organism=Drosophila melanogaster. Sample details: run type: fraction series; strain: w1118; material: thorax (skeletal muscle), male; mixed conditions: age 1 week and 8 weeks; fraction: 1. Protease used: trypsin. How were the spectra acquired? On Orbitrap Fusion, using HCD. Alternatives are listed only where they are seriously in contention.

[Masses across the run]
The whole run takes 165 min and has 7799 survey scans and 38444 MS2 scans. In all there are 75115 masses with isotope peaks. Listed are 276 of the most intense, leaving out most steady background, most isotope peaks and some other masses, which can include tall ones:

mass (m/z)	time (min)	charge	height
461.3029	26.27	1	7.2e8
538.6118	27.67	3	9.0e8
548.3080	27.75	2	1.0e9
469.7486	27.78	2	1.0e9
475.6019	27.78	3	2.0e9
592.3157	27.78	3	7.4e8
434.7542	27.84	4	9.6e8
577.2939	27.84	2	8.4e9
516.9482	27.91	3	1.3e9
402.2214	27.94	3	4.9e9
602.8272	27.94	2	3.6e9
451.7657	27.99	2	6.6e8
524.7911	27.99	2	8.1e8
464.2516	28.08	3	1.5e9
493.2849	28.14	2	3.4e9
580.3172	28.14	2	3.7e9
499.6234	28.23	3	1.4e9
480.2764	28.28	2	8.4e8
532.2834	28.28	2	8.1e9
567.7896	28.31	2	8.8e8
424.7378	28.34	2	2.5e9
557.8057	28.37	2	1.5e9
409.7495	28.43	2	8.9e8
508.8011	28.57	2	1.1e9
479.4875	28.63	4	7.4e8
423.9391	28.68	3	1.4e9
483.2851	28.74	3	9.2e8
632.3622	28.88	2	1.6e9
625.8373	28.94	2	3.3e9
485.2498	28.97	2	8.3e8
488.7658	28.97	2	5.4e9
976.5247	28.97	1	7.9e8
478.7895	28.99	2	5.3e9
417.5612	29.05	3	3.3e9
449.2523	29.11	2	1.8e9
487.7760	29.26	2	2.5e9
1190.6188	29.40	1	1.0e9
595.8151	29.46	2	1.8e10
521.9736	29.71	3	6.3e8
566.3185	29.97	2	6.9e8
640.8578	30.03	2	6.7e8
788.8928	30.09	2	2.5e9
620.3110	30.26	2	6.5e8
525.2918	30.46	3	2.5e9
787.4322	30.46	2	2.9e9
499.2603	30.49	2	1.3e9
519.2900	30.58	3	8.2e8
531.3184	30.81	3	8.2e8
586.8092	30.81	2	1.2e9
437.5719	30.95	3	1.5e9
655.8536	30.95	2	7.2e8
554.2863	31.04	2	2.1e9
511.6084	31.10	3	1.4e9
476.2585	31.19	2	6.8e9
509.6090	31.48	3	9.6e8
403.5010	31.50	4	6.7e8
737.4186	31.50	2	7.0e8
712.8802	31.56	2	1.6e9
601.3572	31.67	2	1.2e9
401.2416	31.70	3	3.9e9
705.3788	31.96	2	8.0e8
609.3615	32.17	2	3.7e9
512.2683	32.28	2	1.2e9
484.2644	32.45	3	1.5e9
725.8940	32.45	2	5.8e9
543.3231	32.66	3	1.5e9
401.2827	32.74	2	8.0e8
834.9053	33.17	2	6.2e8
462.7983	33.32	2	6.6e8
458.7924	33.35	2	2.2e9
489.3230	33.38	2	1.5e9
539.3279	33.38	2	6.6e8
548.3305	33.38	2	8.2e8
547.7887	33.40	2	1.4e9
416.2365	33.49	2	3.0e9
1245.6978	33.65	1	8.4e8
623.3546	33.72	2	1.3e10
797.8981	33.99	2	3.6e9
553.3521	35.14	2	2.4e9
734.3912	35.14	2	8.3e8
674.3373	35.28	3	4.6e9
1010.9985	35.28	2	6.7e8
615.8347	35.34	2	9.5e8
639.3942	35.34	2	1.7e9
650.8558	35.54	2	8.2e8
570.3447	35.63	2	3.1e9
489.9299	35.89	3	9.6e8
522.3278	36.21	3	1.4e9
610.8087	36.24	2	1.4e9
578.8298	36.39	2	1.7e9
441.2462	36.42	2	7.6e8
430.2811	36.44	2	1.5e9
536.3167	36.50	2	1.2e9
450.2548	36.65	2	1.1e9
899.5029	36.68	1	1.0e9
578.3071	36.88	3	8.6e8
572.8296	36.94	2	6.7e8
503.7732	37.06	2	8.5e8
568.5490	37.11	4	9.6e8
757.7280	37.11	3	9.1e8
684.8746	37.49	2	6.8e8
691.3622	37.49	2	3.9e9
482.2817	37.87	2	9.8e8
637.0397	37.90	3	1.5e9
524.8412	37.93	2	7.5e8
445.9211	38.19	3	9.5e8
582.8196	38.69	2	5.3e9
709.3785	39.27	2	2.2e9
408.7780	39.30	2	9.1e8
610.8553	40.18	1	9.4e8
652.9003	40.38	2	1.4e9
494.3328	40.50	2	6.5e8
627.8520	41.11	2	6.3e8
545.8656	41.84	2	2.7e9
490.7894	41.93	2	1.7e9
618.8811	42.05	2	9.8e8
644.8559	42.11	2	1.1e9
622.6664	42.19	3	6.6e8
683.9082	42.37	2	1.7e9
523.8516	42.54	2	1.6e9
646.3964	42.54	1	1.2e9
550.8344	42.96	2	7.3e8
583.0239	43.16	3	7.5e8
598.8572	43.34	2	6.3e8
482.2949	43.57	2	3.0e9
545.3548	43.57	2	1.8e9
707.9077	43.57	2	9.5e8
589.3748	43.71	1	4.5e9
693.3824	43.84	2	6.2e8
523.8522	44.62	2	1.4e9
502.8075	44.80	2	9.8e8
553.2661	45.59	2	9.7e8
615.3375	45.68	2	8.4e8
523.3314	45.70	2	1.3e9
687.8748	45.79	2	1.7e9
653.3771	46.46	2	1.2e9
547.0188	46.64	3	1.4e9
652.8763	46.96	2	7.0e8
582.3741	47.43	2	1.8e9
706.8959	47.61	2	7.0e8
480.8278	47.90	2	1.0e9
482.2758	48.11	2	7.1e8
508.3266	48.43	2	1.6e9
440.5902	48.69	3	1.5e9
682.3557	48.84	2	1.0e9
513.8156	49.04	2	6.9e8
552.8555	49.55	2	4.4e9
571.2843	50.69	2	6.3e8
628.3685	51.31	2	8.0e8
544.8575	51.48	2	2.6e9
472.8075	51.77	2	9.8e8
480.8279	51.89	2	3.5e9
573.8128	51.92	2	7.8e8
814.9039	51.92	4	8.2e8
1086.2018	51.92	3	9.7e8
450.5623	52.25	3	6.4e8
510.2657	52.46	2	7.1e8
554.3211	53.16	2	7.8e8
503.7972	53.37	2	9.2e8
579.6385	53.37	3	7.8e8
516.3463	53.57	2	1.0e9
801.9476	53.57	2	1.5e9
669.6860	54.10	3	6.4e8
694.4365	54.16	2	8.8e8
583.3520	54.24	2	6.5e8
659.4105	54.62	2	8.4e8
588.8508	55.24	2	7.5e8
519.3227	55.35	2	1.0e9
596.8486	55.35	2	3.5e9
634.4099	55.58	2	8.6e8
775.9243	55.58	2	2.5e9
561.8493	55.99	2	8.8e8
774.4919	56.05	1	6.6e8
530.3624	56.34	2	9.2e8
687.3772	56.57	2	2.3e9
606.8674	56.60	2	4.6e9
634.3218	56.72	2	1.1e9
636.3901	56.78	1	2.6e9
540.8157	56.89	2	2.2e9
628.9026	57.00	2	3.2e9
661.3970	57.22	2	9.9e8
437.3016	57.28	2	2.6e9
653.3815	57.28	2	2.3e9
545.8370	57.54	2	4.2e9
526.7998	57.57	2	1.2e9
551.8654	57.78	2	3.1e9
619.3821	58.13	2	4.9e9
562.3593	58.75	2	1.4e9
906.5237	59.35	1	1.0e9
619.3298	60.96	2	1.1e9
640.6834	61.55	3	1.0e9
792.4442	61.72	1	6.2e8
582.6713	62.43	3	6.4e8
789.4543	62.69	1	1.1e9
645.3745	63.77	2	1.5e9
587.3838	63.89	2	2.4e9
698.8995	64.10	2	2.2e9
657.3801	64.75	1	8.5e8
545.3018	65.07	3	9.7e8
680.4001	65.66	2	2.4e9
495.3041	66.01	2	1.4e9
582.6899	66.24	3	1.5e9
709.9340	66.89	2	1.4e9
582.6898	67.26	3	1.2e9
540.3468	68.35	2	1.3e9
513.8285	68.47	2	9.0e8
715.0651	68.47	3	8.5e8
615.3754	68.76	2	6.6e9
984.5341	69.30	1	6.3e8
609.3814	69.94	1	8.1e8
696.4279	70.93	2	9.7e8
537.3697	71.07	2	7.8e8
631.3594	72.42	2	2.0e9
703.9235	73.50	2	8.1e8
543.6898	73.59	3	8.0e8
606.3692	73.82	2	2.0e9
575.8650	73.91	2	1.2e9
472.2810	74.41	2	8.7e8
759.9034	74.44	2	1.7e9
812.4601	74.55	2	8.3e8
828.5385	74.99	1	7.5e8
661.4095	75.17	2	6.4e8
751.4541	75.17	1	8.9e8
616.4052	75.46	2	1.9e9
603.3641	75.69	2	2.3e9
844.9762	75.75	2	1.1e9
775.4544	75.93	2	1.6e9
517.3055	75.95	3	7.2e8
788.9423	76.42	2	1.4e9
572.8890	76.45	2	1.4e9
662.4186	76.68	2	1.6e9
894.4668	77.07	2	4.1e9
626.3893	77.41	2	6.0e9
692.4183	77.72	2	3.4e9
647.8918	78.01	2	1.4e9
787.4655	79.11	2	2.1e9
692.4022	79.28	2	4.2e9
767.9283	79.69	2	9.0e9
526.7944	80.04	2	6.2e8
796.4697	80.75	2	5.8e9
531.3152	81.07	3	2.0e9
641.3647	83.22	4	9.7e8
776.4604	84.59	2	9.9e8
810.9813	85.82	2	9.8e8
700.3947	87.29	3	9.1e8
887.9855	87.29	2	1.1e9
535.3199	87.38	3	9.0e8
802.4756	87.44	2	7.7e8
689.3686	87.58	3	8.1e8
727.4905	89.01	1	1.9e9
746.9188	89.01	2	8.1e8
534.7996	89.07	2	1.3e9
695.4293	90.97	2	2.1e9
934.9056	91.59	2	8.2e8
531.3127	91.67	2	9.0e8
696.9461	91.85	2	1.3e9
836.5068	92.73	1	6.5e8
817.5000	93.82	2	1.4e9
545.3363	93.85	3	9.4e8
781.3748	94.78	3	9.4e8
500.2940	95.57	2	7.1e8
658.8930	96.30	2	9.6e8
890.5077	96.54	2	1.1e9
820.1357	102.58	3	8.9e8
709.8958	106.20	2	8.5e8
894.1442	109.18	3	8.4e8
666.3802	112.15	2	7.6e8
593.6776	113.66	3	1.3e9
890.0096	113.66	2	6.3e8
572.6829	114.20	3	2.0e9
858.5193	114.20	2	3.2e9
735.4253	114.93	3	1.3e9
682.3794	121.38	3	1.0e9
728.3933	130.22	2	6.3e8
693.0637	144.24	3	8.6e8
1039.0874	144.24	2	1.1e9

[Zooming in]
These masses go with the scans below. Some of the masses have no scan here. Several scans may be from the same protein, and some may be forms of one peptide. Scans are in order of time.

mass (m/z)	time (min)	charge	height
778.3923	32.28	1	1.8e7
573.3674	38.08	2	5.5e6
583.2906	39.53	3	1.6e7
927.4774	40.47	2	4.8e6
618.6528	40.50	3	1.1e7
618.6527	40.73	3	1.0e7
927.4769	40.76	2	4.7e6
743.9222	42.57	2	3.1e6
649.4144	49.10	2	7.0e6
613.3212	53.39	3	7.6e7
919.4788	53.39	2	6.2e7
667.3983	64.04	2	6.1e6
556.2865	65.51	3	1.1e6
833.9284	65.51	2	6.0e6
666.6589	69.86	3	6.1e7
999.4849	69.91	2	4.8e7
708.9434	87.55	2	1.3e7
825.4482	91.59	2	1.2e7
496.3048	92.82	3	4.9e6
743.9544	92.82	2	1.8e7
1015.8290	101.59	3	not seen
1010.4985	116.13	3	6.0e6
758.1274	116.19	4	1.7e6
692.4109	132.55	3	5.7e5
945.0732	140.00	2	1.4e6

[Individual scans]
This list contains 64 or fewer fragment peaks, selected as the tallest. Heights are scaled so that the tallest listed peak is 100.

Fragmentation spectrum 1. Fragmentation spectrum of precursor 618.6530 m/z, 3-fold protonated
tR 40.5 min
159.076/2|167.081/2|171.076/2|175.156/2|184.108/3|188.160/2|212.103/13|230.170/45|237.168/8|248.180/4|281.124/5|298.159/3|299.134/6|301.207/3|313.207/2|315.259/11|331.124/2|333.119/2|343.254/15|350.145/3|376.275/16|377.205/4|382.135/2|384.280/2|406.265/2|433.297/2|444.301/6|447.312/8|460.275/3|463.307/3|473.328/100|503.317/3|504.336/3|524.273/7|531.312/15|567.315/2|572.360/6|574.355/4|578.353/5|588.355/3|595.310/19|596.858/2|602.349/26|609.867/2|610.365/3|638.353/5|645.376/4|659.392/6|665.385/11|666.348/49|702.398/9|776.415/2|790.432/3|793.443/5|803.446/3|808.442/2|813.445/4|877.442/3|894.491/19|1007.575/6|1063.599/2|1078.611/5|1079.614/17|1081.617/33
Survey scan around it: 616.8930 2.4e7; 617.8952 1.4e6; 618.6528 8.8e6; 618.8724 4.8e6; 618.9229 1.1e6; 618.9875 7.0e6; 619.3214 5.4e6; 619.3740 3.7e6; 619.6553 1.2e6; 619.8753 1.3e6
Assigned peaks: y1 (376.275) | y2 (473.328) | y2++ (237.168) | y3 (588.355) | y4 (645.376) | y5 (702.398) | y6 (803.446) | b1 (377.205) | b2 (524.273) | b3 (595.310) | b4 (666.348) | b6 (877.442) | b2-CH4SO (460.275) | b3-CH4SO (531.312) | b4-CH4SO (602.349) | b6-CH4SO (813.445) | a3 (567.315) | a4 (638.353) | PNS-H2O internal (281.124) | PNS internal (299.134) | TGGD internal (331.124) | tag ion (230.170)
Proposed peptide: (tmt)-M(ox)FAAPNSSTGGDPK(tmt) (confidence 0.99)

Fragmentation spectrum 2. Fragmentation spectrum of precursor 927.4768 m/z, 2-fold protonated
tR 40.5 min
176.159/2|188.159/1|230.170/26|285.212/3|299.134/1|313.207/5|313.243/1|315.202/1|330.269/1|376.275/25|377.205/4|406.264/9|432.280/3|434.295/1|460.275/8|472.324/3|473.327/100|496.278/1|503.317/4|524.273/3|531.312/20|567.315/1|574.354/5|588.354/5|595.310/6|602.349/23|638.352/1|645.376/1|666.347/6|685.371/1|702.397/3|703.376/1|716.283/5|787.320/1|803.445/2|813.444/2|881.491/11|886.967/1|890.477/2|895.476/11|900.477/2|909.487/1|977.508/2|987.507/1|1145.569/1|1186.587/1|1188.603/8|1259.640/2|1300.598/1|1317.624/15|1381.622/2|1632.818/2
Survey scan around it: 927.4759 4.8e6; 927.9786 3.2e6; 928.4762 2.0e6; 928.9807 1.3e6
Same neutral mass as scan 1, at another charge and at about the same time. The peaks in common include that scan's b3, b4, y1, y2, y3, y4, y5 and y6.
Assigned peaks: y1 (376.275) | y2 (473.327) | y3 (588.354) | y4 (645.376) | y5 (702.397) | y6 (803.445) | y7 (890.477) | y8 (977.508) | y10 (1188.603) | y11 (1259.640) | b1 (377.205) | b2 (524.273) | b3 (595.310) | b4 (666.347) | b12 (1381.622) | y5-NH3 (685.371) | b2-CH4SO (460.275) | b3-CH4SO (531.312) | b4-CH4SO (602.349) | b6-CH4SO (813.444) | b7-CH4SO (900.477) | b8-CH4SO (987.507) | b10-CH4SO (1145.569) | b12-CH4SO (1317.624) | a2 (496.278) | a3 (567.315) | a4 (638.352) | prec-CH4SO++ (895.476) | PNS internal (299.134) | tag ion (230.170)
Proposed peptide: (tmt)-M(ox)FAAPNSSTGGDPK(tmt) (confidence 0.99)

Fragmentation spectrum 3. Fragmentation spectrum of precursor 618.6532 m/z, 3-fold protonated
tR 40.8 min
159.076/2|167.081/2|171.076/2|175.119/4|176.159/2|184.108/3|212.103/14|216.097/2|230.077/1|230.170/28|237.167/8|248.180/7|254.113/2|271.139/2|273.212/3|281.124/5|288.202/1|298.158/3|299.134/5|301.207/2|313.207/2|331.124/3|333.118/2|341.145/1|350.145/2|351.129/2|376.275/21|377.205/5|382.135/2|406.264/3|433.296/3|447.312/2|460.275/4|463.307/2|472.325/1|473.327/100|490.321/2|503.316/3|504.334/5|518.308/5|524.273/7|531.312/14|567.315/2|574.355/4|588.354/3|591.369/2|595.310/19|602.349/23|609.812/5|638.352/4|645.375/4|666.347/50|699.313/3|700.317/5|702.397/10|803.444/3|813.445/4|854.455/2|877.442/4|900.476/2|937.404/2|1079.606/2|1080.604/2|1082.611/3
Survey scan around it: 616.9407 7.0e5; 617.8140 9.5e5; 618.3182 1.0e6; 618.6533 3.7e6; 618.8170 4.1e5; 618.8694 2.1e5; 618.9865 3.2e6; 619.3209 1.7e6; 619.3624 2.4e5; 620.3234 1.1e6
Same precursor as scan 1 and at about the same time. Recurring here: scan 1's b6, y1, y2, y2++, y3, y4, y5 and y6.
Assigned peaks: y1 (376.275) | y2 (473.327) | y2++ (237.167) | y3 (588.354) | y4 (645.375) | y5 (702.397) | y6 (803.444) | b1 (377.205) | b2 (524.273) | b3 (595.310) | b4 (666.347) | b6 (877.442) | b2-CH4SO (460.275) | b3-CH4SO (531.312) | b4-CH4SO (602.349) | b6-CH4SO (813.445) | b7-CH4SO (900.476) | a3 (567.315) | a4 (638.352) | TG internal (159.076) | PN-CO internal (184.108) | PN internal (212.103) | TGG internal (216.097) | GGD internal (230.077) | PNS-H2O internal (281.124) | PNS internal (299.134) | TGGD internal (331.124) | tag ion (230.170)
Proposed peptide: (tmt)-M(ox)FAAPNSSTGGDPK(tmt) (confidence 0.99)

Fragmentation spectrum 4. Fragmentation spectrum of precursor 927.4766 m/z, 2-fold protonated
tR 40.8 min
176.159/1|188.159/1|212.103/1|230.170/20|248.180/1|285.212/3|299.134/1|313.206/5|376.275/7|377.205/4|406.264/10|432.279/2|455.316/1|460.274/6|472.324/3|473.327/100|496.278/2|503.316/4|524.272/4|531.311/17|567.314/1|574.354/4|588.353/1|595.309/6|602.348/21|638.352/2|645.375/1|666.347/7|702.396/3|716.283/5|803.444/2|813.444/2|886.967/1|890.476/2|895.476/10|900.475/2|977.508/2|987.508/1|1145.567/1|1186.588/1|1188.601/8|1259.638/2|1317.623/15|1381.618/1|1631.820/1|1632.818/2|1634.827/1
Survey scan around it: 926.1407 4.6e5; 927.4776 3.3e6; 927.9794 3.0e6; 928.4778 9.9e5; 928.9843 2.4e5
The same precursor as scan 2 and at about the same time. Recurring here: that scan's y3, y4, y5, y6, y7, y8, y10 and y11.
Assigned peaks: y1 (376.275) | y2 (473.327) | y3 (588.353) | y4 (645.375) | y5 (702.396) | y6 (803.444) | y7 (890.476) | y8 (977.508) | y10 (1188.601) | y11 (1259.638) | b1 (377.205) | b2 (524.272) | b3 (595.309) | b4 (666.347) | b12 (1381.618) | y2-H2O (455.316) | b2-CH4SO (460.274) | b3-CH4SO (531.311) | b4-CH4SO (602.348) | b6-CH4SO (813.444) | b7-CH4SO (900.475) | b8-CH4SO (987.508) | b12-CH4SO (1317.623) | a2 (496.278) | a3 (567.314) | a4 (638.352) | prec-CH4SO++ (895.476) | PN internal (212.103) | PNS internal (299.134) | tag ion (230.170)
Proposed peptide: (tmt)-M(ox)FAAPNSSTGGDPK(tmt) (confidence 0.99)

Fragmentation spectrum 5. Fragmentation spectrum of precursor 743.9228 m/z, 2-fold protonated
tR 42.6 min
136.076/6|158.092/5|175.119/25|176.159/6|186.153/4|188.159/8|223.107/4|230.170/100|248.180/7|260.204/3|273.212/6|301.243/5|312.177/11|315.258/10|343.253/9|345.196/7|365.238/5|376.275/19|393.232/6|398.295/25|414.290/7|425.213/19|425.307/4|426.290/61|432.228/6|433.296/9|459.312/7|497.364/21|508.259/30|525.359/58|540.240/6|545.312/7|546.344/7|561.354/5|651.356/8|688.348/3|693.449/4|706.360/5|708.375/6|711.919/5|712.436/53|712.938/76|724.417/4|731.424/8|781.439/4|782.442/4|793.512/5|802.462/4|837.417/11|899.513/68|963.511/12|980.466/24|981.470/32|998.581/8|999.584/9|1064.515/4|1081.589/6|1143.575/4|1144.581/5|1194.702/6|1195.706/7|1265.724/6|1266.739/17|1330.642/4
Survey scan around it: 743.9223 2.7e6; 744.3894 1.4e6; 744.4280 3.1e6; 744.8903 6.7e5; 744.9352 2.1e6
Assigned peaks: y1 (376.275) | y2 (433.296) | y4 (561.354) | y5 (724.417) | y9 (1144.581) | b1 (343.253) | b2 (414.290) | a1 (315.258) | prec-CH4SO++ (711.919) | immonium Y (136.076) | tag ion (230.170)
Proposed peptide: (tmt)-IATTM(ox)YGAGK(tmt) (confidence 0.90)

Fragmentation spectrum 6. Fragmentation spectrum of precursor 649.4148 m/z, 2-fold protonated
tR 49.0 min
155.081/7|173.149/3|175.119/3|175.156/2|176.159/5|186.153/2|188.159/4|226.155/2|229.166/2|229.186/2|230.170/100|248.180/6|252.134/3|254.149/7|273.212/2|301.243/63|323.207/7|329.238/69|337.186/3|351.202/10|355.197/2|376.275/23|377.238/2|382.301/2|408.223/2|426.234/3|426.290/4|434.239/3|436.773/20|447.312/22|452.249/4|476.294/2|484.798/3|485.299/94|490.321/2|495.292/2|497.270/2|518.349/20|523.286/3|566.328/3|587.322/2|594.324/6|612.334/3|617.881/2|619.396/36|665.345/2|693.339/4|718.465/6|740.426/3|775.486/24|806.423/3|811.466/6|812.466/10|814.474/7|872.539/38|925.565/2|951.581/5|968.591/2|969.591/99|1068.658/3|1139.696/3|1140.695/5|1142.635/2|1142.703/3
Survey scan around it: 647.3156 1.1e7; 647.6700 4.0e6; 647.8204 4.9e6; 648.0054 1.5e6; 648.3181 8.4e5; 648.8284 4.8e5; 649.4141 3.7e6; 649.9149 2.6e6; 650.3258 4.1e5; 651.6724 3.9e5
Assigned peaks: y1 (376.275) | y2 (447.312) | y3 (518.349) | y4 (619.396) | y5 (718.465) | y6 (775.486) | y7 (872.539) | y7++ (436.773) | y8 (969.591) | y8++ (485.299) | b1 (329.238) | b2 (426.290) | y8-H2O (951.581) | y8-H2O++ (476.294) | a1 (301.243) | PG internal (155.081) | PPG internal (252.134) | PGV internal (254.149) | PPGV internal (351.202) | PGVT internal (355.197) | PGVTA internal (426.234) | PPGVT internal (452.249) | PGVTAA internal (497.270) | PPGVTA internal (523.286) | tag ion (230.170)
Proposed peptide: (tmt)-VPPGVTAAK(tmt) (confidence 0.99)

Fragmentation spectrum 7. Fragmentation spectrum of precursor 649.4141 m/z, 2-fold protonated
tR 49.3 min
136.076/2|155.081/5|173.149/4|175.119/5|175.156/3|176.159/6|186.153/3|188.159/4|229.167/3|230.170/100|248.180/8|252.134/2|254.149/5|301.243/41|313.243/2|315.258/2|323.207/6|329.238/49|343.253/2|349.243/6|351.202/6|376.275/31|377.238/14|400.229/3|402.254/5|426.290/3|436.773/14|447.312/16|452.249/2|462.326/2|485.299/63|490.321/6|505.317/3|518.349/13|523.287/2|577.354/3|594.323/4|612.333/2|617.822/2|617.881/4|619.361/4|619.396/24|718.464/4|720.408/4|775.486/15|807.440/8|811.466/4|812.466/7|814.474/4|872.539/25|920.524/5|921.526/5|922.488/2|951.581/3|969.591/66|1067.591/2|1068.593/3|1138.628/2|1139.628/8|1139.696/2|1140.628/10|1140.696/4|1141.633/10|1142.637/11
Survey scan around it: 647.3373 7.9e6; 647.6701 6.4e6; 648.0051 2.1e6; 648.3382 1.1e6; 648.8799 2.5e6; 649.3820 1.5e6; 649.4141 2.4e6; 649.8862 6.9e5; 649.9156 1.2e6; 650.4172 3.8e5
Same precursor as scan 6 and at about the same time. Shared peaks include scan 6's y3, y4, y5, y6, y7, y7++, y8 and y8++.
Assigned peaks: y1 (376.275) | y2 (447.312) | y3 (518.349) | y4 (619.396) | y5 (718.464) | y6 (775.486) | y7 (872.539) | y7++ (436.773) | y8 (969.591) | y8++ (485.299) | b1 (329.238) | b2 (426.290) | y8-H2O (951.581) | a1 (301.243) | PG internal (155.081) | PPG internal (252.134) | PGV internal (254.149) | PPGV internal (351.202) | PPGVT internal (452.249) | PPGVTA internal (523.287) | tag ion (230.170)
Proposed peptide: (tmt)-VPPGVTAAK(tmt) (confidence 0.99)

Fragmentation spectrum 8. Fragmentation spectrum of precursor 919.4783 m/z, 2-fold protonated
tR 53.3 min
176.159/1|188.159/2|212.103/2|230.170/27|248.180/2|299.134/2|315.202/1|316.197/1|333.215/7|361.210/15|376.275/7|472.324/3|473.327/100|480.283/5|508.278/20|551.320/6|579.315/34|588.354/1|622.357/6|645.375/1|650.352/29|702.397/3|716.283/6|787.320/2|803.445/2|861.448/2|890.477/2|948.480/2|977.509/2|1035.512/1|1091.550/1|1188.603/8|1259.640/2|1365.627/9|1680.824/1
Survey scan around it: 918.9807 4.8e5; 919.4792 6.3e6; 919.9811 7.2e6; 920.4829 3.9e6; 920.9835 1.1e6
Against scan 1, this peptide measures about 16.00 Da lighter. Recurring here: that scan's y1, y2, y3, y4, y5 and y6. Shifted by that mass: scan 1's b1 to 361.210, b2 to 508.278, b3 to 579.315, b4 to 650.352, b6 to 861.448.
Assigned peaks: y1 (376.275) | y2 (473.327) | y3 (588.354) | y4 (645.375) | y5 (702.397) | y6 (803.445) | y7 (890.477) | y8 (977.509) | y9 (1091.550) | y10 (1188.603) | y11 (1259.640) | b1 (361.210) | b2 (508.278) | b3 (579.315) | b4 (650.352) | b6 (861.448) | b7 (948.480) | b8 (1035.512) | b12 (1365.627) | a1 (333.215) | a2 (480.283) | a3 (551.320) | a4 (622.357) | PN internal (212.103) | PNS internal (299.134) | tag ion (230.170)
Proposed peptide: (tmt)-MFAAPNSSTGGDPK(tmt) (confidence 0.99)

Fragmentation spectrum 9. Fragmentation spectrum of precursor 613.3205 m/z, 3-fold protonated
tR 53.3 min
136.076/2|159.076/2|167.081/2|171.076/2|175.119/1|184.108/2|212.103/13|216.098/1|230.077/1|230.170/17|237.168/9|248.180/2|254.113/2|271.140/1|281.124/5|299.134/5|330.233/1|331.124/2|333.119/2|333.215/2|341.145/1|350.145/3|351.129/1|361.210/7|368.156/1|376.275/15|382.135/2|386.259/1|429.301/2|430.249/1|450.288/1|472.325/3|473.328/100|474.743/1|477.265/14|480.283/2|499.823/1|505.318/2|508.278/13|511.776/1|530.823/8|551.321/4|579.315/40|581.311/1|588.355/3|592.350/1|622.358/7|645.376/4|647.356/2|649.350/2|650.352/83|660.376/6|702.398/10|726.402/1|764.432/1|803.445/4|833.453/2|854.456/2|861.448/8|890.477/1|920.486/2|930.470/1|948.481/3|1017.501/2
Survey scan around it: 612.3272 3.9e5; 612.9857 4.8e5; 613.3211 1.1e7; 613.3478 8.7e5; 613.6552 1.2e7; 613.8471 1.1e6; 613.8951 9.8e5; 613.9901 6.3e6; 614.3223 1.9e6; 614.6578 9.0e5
Same neutral mass as scan 8, at another charge and at about the same time. Shared peaks include scan 8's b7, y1, y2, y3, y4, y5, y6 and y7.
Assigned peaks: y1 (376.275) | y2 (473.328) | y2++ (237.168) | y3 (588.355) | y4 (645.376) | y5 (702.398) | y6 (803.445) | y7 (890.477) | b1 (361.210) | b2 (508.278) | b3 (579.315) | b4 (650.352) | b6 (861.448) | b7 (948.481) | b7-H2O (930.470) | b8-H2O (1017.501) | a1 (333.215) | a2 (480.283) | a3 (551.321) | a4 (622.358) | a6 (833.453) | a7 (920.486) | TG internal (159.076) | PN-CO internal (184.108) | PN internal (212.103) | TGG internal (216.098) | GGD internal (230.077) | PNS-H2O internal (281.124) | PNS internal (299.134) | TGGD internal (331.124) | tag ion (230.170)
Proposed peptide: (tmt)-MFAAPNSSTGGDPK(tmt) (confidence 0.99)

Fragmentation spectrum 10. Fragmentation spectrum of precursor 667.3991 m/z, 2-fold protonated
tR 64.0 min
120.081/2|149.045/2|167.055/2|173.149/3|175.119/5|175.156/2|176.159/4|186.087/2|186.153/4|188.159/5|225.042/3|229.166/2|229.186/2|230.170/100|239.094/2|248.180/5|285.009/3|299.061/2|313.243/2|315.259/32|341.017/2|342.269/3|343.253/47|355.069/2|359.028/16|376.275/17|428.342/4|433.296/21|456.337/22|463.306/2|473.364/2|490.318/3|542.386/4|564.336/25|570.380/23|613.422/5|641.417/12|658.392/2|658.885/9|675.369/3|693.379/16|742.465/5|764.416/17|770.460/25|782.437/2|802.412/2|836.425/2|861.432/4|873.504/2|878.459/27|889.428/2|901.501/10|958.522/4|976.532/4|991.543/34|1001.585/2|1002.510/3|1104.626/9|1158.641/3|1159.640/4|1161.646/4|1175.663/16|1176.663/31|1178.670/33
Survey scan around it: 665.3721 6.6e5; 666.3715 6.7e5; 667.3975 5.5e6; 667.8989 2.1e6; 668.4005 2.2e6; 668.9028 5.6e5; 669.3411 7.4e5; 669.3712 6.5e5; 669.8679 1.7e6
Assigned peaks: y1 (376.275) | y2 (433.296) | y3 (564.336) | y4 (693.379) | y5 (764.416) | y6 (878.459) | y7 (991.543) | b1 (343.253) | b2 (456.337) | b3 (570.380) | b4 (641.417) | b5 (770.460) | b6 (901.501) | b7 (958.522) | y4-H2O (675.369) | y6-NH3 (861.432) | a1 (315.259) | a2 (428.342) | a3 (542.386) | a4 (613.422) | a5 (742.465) | a6 (873.504) | prec-H2O++ (658.392) | prec-NH3++ (658.885) | NA internal (186.087) | tag ion (230.170)
Proposed peptide: (tmt)-ILNAEMGK(tmt) (confidence 0.99)

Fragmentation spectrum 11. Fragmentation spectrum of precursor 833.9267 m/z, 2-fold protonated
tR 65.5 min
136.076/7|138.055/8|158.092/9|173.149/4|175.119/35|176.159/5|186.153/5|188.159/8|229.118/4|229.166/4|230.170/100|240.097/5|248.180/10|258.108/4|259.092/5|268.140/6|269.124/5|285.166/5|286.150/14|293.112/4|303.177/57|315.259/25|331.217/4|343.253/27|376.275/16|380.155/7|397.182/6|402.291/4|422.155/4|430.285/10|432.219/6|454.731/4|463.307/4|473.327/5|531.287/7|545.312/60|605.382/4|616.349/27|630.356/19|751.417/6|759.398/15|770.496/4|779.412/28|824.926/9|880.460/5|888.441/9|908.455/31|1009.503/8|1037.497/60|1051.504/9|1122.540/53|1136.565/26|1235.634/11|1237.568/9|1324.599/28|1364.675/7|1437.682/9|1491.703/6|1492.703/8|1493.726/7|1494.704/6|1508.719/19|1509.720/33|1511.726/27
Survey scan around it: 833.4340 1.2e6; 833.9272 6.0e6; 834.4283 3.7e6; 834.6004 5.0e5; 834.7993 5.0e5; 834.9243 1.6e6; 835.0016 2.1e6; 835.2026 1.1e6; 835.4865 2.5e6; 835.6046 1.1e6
Assigned peaks: y1 (175.119) | y2 (303.177) | y3 (432.219) | y4 (531.287) | y5 (630.356) | y6 (759.398) | y7 (888.441) | y8 (1051.504) | y9 (1122.540) | y10 (1237.568) | y11 (1324.599) | b1 (343.253) | b2 (430.285) | b3 (545.312) | b4 (616.349) | b5 (779.412) | b6 (908.455) | b7 (1037.497) | b8 (1136.565) | b9 (1235.634) | b10 (1364.675) | y1-NH3 (158.092) | y2-H2O (285.166) | y2-NH3 (286.150) | a1 (315.259) | a2 (402.291) | a5 (751.417) | a6 (880.460) | a7 (1009.503) | prec-H2O++ (824.926) | EV internal (229.118) | EQ-H2O internal (240.097) | EQ internal (258.108) | EE internal (259.092) | YE internal (293.112) | YEE internal (422.155) | immonium Y (136.076) | tag ion (230.170)
Proposed peptide: (tmt)-LSDAYEEVVEQR (confidence 0.99)

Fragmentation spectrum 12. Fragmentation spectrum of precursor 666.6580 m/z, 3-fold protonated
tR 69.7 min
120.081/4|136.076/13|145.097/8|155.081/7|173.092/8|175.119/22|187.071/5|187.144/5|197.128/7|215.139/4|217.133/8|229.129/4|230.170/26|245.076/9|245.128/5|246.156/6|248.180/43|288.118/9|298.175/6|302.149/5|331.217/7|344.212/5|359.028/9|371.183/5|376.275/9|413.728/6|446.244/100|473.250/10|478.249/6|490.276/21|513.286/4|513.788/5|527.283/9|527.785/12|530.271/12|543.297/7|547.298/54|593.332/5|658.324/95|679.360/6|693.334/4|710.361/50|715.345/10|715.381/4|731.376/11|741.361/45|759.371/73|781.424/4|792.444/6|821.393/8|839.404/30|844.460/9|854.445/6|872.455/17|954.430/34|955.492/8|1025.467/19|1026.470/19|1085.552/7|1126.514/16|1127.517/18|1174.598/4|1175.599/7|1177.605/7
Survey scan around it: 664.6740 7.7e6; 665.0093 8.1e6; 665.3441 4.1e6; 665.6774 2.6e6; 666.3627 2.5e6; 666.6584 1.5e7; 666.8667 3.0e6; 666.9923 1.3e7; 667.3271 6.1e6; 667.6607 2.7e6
Assigned peaks: y1 (175.119) | y2 (246.156) | y4 (490.276) | y5 (547.298) | y6 (710.361) | y7 (839.404) | y8 (954.430) | y9 (1025.467) | y10 (1126.514) | b1 (331.217) | b2 (446.244) | b3 (543.297) | b4 (658.324) | b5 (759.371) | b6 (872.455) | y2-NH3 (229.129) | y4-NH3 (473.250) | y5-NH3 (530.271) | y6-NH3 (693.334) | y7-H2O (821.393) | b5-H2O (741.361) | b6-H2O (854.445) | b7-H2O (955.492) | a5 (731.376) | a6 (844.460) | TA-CO internal (145.097) | GP internal (155.081) | TA internal (173.092) | AD internal (187.071) | TL-CO internal (187.144) | TL-H2O internal (197.128) | TL internal (215.139) | PF-CO internal (217.133) | DE internal (245.076) | PF internal (245.128) | TAD internal (288.118) | GPF internal (302.149) | immonium F (120.081) | immonium Y (136.076) | tag ion (230.170) | y9 13C (1026.470) | y10 13C (1127.517)
Proposed peptide: (tmt)-TDPDTLTADEYGPFAR (confidence 0.99)

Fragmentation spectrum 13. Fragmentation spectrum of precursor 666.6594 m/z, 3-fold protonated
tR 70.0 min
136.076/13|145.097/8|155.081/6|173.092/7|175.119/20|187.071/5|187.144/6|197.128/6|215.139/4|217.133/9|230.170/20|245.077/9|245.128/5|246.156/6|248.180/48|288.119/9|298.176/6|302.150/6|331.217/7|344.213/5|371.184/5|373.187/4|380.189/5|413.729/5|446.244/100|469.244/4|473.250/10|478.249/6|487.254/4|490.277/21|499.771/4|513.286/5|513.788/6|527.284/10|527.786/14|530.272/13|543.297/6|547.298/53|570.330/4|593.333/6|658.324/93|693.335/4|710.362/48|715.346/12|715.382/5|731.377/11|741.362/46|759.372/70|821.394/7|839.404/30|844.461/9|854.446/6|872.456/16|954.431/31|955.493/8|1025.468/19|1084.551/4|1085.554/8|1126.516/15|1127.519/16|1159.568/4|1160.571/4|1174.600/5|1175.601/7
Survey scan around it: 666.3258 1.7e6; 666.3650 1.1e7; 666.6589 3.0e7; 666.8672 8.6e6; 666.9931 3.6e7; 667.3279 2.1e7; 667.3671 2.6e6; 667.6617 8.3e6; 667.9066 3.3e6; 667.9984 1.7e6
The same precursor as scan 12 and at about the same time. Recurring here: scan 12's y2, y4, y5, y6, y7, y8, y9 and y10.
Assigned peaks: y1 (175.119) | y2 (246.156) | y4 (490.277) | y5 (547.298) | y6 (710.362) | y7 (839.404) | y8 (954.431) | y9 (1025.468) | y10 (1126.516) | b1 (331.217) | b2 (446.244) | b3 (543.297) | b4 (658.324) | b5 (759.372) | b6 (872.456) | b9 (1159.568) | y4-NH3 (473.250) | y5-NH3 (530.272) | y6-NH3 (693.335) | y7-H2O (821.394) | b5-H2O (741.362) | b6-H2O (854.446) | b7-H2O (955.493) | a5 (731.377) | a6 (844.461) | TA-CO internal (145.097) | GP internal (155.081) | TA internal (173.092) | AD internal (187.071) | TL-CO internal (187.144) | TL-H2O internal (197.128) | TL internal (215.139) | PF-CO internal (217.133) | DE internal (245.077) | PF internal (245.128) | TAD internal (288.119) | GPF internal (302.150) | GPFA internal (373.187) | immonium Y (136.076) | tag ion (230.170) | y10 13C (1127.519) | b9 13C (1160.571)
Proposed peptide: (tmt)-TDPDTLTADEYGPFAR (confidence 0.99)

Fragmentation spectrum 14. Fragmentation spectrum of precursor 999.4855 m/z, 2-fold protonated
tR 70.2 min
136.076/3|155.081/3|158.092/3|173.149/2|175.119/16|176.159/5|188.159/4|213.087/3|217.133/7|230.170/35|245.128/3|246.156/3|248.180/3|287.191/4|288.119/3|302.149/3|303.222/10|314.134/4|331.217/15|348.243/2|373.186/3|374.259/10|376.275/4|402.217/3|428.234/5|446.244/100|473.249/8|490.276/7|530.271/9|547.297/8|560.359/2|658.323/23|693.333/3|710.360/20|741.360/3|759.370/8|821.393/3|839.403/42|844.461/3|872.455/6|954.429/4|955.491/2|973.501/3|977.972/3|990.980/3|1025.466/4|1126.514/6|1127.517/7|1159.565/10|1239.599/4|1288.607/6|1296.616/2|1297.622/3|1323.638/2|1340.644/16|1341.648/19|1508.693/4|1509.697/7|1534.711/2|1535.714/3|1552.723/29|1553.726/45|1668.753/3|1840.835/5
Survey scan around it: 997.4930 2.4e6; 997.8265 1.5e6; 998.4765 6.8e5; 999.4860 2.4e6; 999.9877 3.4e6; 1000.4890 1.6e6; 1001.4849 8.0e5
The same neutral mass as scan 13, in a different charge state and at about the same time. Shared peaks include that scan's y2, y4, y5, y6, y7, y8, y9 and y10.
Assigned peaks: y1 (175.119) | y2 (246.156) | y4 (490.276) | y5 (547.297) | y6 (710.360) | y7 (839.403) | y8 (954.429) | y9 (1025.466) | y10 (1126.514) | y11 (1239.599) | y12 (1340.644) | y14 (1552.723) | b1 (331.217) | b2 (446.244) | b4 (658.323) | b5 (759.370) | b6 (872.455) | b7 (973.501) | b9 (1159.565) | b10 (1288.607) | b12 (1508.693) | y1-NH3 (158.092) | y4-NH3 (473.249) | y5-NH3 (530.271) | y6-NH3 (693.333) | y7-H2O (821.393) | y14-H2O (1534.711) | b2-H2O (428.234) | b5-H2O (741.360) | b7-H2O (955.491) | a1 (303.222) | a6 (844.461) | GP internal (155.081) | DP internal (213.087) | PF-CO internal (217.133) | PF internal (245.128) | TAD internal (288.119) | GPF internal (302.149) | PDT internal (314.134) | GPFA internal (373.186) | immonium Y (136.076) | tag ion (230.170) | y10 13C (1127.517) | y12 13C (1341.648) | b12 13C (1509.697) | y14-H2O 13C (1535.714) | y14 13C (1553.726)
Proposed peptide: (tmt)-TDPDTLTADEYGPFAR (confidence 0.99)

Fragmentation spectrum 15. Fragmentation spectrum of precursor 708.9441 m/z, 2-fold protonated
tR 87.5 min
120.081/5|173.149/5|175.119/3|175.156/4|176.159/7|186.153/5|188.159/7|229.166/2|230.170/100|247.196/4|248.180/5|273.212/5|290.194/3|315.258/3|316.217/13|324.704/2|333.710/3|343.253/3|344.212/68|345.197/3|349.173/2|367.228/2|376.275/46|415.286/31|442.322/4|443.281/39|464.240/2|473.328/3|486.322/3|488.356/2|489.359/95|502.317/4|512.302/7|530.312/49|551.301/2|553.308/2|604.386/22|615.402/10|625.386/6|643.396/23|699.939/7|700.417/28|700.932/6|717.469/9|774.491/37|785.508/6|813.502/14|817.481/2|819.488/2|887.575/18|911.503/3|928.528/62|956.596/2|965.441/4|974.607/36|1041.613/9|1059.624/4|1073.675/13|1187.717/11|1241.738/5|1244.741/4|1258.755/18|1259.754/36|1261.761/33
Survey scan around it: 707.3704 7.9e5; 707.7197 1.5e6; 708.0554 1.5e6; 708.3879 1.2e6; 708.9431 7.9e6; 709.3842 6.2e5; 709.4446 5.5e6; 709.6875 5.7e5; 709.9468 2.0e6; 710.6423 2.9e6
Assigned peaks: y1 (376.275) | y2 (489.359) | y3 (604.386) | y4 (717.469) | y5 (774.491) | y6 (887.575) | y7 (974.607) | y8 (1073.675) | b1 (344.212) | b2 (443.281) | b3 (530.312) | b4 (643.396) | b5 (700.417) | b6 (813.502) | b7 (928.528) | b8 (1041.613) | y7-H2O (956.596) | b3-H2O (512.302) | b4-H2O (625.386) | b7-NH3 (911.503) | a1 (316.217) | a2 (415.286) | a3 (502.317) | a4 (615.402) | a6 (785.508) | prec-H2O++ (699.939) | tag ion (230.170)
Proposed peptide: (tmt)-NVSLGLDLK(tmt) (confidence 0.99)

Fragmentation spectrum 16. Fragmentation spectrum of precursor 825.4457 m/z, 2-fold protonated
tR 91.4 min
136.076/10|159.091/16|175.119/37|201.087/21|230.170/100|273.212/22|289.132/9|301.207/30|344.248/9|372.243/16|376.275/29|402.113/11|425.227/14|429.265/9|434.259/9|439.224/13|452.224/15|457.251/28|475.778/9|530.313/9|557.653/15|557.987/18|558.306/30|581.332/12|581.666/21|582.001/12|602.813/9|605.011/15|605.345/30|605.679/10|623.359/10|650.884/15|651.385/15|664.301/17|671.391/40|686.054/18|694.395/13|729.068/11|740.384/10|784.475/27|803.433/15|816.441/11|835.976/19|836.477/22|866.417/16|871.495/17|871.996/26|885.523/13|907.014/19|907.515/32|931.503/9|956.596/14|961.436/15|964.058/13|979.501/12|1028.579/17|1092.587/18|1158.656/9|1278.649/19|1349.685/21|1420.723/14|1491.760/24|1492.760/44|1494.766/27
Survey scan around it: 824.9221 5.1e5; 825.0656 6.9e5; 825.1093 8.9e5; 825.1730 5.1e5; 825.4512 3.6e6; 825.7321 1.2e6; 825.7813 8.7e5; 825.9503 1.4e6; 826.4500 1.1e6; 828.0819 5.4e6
Assigned peaks: y1 (175.119) | y7 (866.417) | y8 (979.501) | y9 (1092.587) | y11 (1278.649) | y12 (1349.685) | b1 (301.207) | b2 (372.243) | b3 (429.265) | b4 (558.306) | b5 (671.391) | b6 (784.475) | b7 (885.523) | b10 (1158.656) | y2-NH3 (289.132) | a1 (273.212) | a2 (344.248) | a4 (530.313) | prec-H2O++ (816.441) | immonium W (159.091) | tag ion (230.170)
Proposed peptide: (tmt)-AAGELITTATWMR (confidence 0.99)

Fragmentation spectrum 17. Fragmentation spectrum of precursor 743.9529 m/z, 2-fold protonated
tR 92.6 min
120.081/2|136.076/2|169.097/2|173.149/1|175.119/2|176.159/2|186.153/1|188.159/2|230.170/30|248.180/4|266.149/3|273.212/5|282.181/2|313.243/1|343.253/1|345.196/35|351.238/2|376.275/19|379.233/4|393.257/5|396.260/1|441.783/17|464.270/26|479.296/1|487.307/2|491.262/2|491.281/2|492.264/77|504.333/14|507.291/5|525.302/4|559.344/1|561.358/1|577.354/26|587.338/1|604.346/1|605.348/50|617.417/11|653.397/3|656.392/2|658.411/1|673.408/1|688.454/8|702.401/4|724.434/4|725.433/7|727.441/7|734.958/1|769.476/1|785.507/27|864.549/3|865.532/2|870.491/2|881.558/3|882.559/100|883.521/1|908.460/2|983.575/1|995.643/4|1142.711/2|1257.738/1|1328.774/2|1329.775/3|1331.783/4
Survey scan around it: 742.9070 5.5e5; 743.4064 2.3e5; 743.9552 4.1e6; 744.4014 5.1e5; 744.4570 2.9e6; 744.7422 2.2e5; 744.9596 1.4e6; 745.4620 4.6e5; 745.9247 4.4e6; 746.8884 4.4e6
Assigned peaks: y1 (376.275) | y2 (504.333) | y3 (617.417) | y4 (688.454) | y5 (785.507) | y5++ (393.257) | y6 (882.559) | y6++ (441.783) | y7 (995.643) | y8 (1142.711) | b1 (345.196) | b2 (492.264) | b3 (605.348) | b4 (702.401) | b6 (870.491) | b7 (983.575) | y2-NH3 (487.307) | y6-NH3 (865.532) | b3-H2O (587.338) | a2 (464.270) | a3 (577.354) | PA internal (169.097) | PPA internal (266.149) | PAL internal (282.181) | IPPA internal (379.233) | PPALQ internal (507.291) | immonium F (120.081) | tag ion (230.170)
Proposed peptide: (tmt)-DFIPPALQK(tmt) (confidence 0.99)

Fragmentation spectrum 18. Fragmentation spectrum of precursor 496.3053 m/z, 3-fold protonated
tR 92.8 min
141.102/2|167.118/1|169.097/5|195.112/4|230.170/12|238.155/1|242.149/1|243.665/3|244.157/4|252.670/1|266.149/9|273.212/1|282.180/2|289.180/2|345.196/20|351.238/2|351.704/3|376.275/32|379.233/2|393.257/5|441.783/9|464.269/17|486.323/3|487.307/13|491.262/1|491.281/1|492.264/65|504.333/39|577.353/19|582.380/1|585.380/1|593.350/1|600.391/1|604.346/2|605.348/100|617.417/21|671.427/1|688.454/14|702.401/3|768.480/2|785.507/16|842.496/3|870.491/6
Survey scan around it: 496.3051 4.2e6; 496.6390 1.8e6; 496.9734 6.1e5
Same neutral mass as scan 17, in a different charge state and at about the same time. The peaks in common include scan 17's b6, y1, y2, y3, y4, y5, y5++ and y6++.
Assigned peaks: y1 (376.275) | y2 (504.333) | y2++ (252.670) | y3 (617.417) | y4 (688.454) | y5 (785.507) | y5++ (393.257) | y6++ (441.783) | b1 (345.196) | b2 (492.264) | b3 (605.348) | b4 (702.401) | b6 (870.491) | y2-H2O (486.323) | y2-NH3 (487.307) | y2-NH3++ (244.157) | y3-NH3 (600.391) | y4-NH3 (671.427) | y5-NH3 (768.480) | a2 (464.269) | a3 (577.353) | a6 (842.496) | PA-CO internal (141.102) | PP-CO internal (167.118) | PA internal (169.097) | PP internal (195.112) | LQ internal (242.149) | PPA internal (266.149) | PAL internal (282.180) | IPPA internal (379.233) | tag ion (230.170)
Proposed peptide: (tmt)-DFIPPALQK(tmt) (confidence 0.99)

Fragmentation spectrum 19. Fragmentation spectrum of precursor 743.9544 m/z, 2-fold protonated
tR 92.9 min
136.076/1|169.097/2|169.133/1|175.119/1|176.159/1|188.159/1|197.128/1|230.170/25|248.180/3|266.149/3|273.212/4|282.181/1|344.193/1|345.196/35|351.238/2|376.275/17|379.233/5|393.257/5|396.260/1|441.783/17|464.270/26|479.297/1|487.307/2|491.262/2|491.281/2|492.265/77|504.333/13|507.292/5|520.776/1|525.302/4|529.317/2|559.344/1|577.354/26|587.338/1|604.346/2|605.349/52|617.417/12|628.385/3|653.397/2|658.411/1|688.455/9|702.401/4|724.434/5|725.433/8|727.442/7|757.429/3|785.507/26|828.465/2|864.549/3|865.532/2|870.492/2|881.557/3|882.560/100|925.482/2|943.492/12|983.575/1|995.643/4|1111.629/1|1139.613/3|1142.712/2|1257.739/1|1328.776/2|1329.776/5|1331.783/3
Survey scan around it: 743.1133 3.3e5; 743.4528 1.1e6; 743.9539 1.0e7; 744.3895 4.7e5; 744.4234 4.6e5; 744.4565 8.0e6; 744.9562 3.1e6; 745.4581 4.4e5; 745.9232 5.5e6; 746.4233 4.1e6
The same neutral mass as scan 18, at another charge and at about the same time. Shared peaks include that scan's b6, y1, y2, y3, y4, y5, y5++ and y6++.
Assigned peaks: y1 (376.275) | y2 (504.333) | y3 (617.417) | y4 (688.455) | y5 (785.507) | y5++ (393.257) | y6 (882.560) | y6++ (441.783) | y7 (995.643) | y8 (1142.712) | b1 (345.196) | b2 (492.265) | b3 (605.349) | b4 (702.401) | b6 (870.492) | b7 (983.575) | b8 (1111.629) | y2-NH3 (487.307) | y6-NH3 (865.532) | b3-H2O (587.338) | a2 (464.270) | a3 (577.354) | PA internal (169.097) | PPA internal (266.149) | PAL internal (282.181) | IPPA internal (379.233) | PPALQ internal (507.292) | tag ion (230.170)
Proposed peptide: (tmt)-DFIPPALQK(tmt) (confidence 0.99)

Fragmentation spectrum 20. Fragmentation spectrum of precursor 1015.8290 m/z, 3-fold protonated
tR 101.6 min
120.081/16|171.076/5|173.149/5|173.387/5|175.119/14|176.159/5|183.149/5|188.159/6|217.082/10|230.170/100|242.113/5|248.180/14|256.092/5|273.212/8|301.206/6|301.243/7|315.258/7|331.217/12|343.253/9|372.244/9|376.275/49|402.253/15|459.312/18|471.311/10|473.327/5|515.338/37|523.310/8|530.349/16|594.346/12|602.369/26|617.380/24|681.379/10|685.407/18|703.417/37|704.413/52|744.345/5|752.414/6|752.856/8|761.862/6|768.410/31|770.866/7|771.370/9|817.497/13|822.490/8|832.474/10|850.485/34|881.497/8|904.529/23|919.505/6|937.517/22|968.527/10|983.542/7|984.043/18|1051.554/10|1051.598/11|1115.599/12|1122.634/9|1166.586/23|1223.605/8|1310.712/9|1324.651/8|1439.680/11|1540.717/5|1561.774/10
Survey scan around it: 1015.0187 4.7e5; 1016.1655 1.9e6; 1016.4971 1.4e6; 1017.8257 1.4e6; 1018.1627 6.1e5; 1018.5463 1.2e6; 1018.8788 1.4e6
Assigned peaks: y1 (376.275) | y2 (523.310) | y3 (594.346) | y4 (681.379) | y5 (768.410) | y6 (881.497) | y7 (968.527) | y8 (1115.599) | b1 (331.217) | b2 (402.253) | b3 (515.338) | b4 (602.369) | b5 (703.417) | b6 (850.485) | b7 (937.517) | b8 (1051.554) | b9 (1166.586) | b10 (1223.605) | b11 (1324.651) | b12 (1439.680) | b13 (1540.717) | y2-CH4SO (459.312) | y3-CH4SO (530.349) | y4-CH4SO (617.380) | y5-CH4SO (704.413) | y6-CH4SO (817.497) | y7-CH4SO (904.529) | y8-CH4SO (1051.598) | y9-CH4SO (1122.634) | y11-CH4SO (1310.712) | b5-H2O (685.407) | b6-H2O (832.474) | b7-H2O (919.505) | a6 (822.490) | TD internal (217.082) | immonium F (120.081) | tag ion (230.170)
Proposed peptide: (tmt)-TALSTFSNDGTDTMSTAFSISSAM(ox)K(tmt) (confidence 0.99)

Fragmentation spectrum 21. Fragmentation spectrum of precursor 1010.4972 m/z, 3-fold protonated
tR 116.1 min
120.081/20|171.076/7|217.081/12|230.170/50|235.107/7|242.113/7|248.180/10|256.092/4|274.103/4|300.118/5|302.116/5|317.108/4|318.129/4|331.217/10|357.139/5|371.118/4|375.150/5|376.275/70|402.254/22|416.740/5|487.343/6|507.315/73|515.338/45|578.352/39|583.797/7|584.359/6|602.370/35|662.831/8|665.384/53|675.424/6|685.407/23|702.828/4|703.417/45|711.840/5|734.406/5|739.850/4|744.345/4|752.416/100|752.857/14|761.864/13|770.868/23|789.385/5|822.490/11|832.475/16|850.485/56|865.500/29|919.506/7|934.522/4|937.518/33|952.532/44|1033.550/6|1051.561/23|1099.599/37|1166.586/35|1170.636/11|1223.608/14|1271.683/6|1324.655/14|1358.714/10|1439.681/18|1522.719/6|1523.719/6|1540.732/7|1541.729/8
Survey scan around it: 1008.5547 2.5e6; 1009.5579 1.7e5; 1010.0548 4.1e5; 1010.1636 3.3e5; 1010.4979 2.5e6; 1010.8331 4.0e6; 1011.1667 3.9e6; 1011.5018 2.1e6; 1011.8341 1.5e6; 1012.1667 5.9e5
Compared with scan 20, this peptide measures about 16.00 Da lighter. Shared peaks include that scan's b7, b8, b9, b10, b11, b12, b13 and y1. Moved by the same mass: scan 20's y2 to 507.315, y3 to 578.352, y4 to 665.384, y5 to 752.416, y6 to 865.500.
Assigned peaks: y1 (376.275) | y2 (507.315) | y3 (578.352) | y4 (665.384) | y5 (752.416) | y6 (865.500) | y7 (952.532) | y8 (1099.599) | y9 (1170.636) | y10 (1271.683) | y11 (1358.714) | b1 (331.217) | b2 (402.254) | b3 (515.338) | b4 (602.370) | b5 (703.417) | b6 (850.485) | b7 (937.518) | b8 (1051.561) | b9 (1166.586) | b10 (1223.608) | b11 (1324.655) | b12 (1439.681) | b13 (1540.732) | y5-H2O (734.406) | y7-H2O (934.522) | b4-H2O (584.359) | b5-H2O (685.407) | b6-H2O (832.475) | b7-H2O (919.506) | b8-H2O (1033.550) | b13-H2O (1522.719) | a3 (487.343) | a5 (675.424) | a6 (822.490) | TD internal (217.081) | FS internal (235.107) | DGT-H2O internal (256.092) | DGT internal (274.103) | TDT-H2O internal (300.118) | SND internal (317.108) | TDT internal (318.129) | GTDT internal (375.150) | immonium F (120.081) | tag ion (230.170) | b13-H2O 13C (1523.719) | b13 13C (1541.729)
Proposed peptide: (tmt)-TALSTFSNDGTDTMSTAFSISSAMK(tmt) (confidence 0.99)

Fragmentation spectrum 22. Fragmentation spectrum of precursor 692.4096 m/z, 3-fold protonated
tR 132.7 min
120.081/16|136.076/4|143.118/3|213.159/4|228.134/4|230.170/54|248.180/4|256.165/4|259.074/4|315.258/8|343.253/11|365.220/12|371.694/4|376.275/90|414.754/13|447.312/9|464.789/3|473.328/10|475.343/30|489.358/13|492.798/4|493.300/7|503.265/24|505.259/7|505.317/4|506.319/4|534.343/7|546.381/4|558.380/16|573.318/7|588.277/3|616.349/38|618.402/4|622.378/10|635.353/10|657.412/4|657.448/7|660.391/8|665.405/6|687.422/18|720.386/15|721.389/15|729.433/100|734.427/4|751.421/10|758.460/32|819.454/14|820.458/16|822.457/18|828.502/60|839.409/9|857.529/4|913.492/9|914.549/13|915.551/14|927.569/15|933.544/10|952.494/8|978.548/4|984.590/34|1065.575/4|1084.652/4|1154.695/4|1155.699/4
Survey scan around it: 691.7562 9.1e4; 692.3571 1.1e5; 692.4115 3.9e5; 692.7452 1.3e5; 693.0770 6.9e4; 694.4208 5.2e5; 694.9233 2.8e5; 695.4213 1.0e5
Assigned peaks: y1 (376.275) | y2 (475.343) | y3 (622.378) | y4 (751.421) | y5 (822.457) | y7 (978.548) | b3 (503.265) | b4 (616.349) | b5 (729.433) | b6 (828.502) | b7 (927.569) | b8 (984.590) | b10 (1154.695) | y3-CH4SO (558.380) | y4-CH4SO (687.422) | y5-CH4SO (758.460) | y6-CH4SO (857.529) | y7-CH4SO (914.549) | y9-CH4SO (1084.652) | LV internal (213.159) | GIG internal (228.134) | VVG internal (256.165) | tag ion (230.170) | y7-CH4SO 13C (915.551) | b10 13C (1155.699)
Proposed peptide: (tmt)-SADILVVGIGVAEM(ox)VK(tmt) (confidence 0.99)

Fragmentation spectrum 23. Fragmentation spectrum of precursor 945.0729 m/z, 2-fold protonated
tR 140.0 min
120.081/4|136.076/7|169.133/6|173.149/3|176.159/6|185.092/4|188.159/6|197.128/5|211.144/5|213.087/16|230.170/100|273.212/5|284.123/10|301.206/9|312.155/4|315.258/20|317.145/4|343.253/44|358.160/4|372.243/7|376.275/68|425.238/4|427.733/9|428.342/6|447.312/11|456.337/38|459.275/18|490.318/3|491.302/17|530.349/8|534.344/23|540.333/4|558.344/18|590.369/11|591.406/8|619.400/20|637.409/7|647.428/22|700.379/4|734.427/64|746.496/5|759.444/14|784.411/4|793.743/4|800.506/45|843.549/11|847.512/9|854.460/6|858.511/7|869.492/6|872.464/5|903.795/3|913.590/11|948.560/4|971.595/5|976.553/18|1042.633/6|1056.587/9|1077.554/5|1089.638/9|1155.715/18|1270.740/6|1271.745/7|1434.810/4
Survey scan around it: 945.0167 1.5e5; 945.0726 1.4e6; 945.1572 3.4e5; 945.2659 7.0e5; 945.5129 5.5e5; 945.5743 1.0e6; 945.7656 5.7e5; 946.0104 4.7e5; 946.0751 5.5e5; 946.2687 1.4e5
Assigned peaks: y1 (376.275) | y2 (491.302) | y3 (590.369) | y5 (800.506) | y6 (913.590) | y7 (1042.633) | y8 (1155.715) | y9 (1270.740) | b1 (343.253) | b2 (456.337) | b3 (619.400) | b4 (734.427) | b5 (847.512) | b6 (976.553) | b7 (1089.638) | a1 (315.258) | a2 (428.342) | a3 (591.406) | a6 (948.560) | LP internal (211.144) | DLE internal (358.160) | PLVD internal (425.238) | immonium Y (136.076) | tag ion (230.170) | y9 13C (1271.745)
Proposed peptide: (tmt)-LLYDLELPLVDK(tmt) (confidence 0.99)

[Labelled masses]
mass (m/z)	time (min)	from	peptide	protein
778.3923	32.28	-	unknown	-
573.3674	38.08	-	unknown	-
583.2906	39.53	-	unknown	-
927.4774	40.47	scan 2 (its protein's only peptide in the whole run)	(tmt)-M(ox)FAAPNSSTGGDPK(tmt)	Ogdh1 (rests on one peptide)
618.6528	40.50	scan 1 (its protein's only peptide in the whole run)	(tmt)-M(ox)FAAPNSSTGGDPK(tmt)	Ogdh1 (rests on one peptide)
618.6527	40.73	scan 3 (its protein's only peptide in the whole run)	(tmt)-M(ox)FAAPNSSTGGDPK(tmt)	Ogdh1 (rests on one peptide)
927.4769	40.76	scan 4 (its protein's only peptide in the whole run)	(tmt)-M(ox)FAAPNSSTGGDPK(tmt)	Ogdh1 (rests on one peptide)
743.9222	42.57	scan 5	(tmt)-IATTM(ox)YGAGK(tmt)	pug
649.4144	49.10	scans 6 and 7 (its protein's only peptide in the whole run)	(tmt)-VPPGVTAAK(tmt)	Spondin-1 (Q7K3Y9) (rests on one peptide)
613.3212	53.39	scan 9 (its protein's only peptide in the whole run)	(tmt)-MFAAPNSSTGGDPK(tmt)	Ogdh1 (rests on one peptide)
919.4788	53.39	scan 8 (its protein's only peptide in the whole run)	(tmt)-MFAAPNSSTGGDPK(tmt)	Ogdh1 (rests on one peptide)
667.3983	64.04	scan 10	(tmt)-ILNAEMGK(tmt)	FI19420p1 (Q9VZ00)
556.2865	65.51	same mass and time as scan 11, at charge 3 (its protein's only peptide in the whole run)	(tmt)-LSDAYEEVVEQR	Mhcl (rests on one peptide)
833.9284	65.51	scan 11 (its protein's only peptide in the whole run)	(tmt)-LSDAYEEVVEQR	Mhcl (rests on one peptide)
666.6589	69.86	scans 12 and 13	(tmt)-TDPDTLTADEYGPFAR	pug
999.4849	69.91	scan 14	(tmt)-TDPDTLTADEYGPFAR	pug
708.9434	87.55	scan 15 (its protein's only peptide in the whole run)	(tmt)-NVSLGLDLK(tmt)	PCNA2 (rests on one peptide)
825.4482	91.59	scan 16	(tmt)-AAGELITTATWMR	Gclc
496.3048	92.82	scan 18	(tmt)-DFIPPALQK(tmt)	Gclc
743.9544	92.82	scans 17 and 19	(tmt)-DFIPPALQK(tmt)	Gclc
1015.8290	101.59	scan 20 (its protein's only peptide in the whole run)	(tmt)-TALSTFSNDGTDTMSTAFSISSAM(ox)K(tmt)	Usp14 (rests on one peptide)
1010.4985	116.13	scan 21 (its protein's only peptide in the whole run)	(tmt)-TALSTFSNDGTDTMSTAFSISSAMK(tmt)	Usp14 (rests on one peptide)
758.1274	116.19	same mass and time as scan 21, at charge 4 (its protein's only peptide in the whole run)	(tmt)-TALSTFSNDGTDTMSTAFSISSAMK(tmt)	Usp14 (rests on one peptide)
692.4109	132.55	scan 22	(tmt)-SADILVVGIGVAEM(ox)VK(tmt)	pug
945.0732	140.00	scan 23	(tmt)-LLYDLELPLVDK(tmt)	pug

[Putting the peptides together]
- Scans 5, 12, 13, 14, 22 and 23: 4 peptides of C-1-tetrahydrofolate synthase, cytoplasmic (pug, O96553). These scans cover residues 241-256, 538-553, 847-858 and 862-871 of its 968 residues.
- Scans 16, 17, 18 and 19: 2 peptides of Glutamate--cysteine ligase (Gclc, Q9W3K5). These scans cover residues 633-645 and 698-706 of its 717 residues.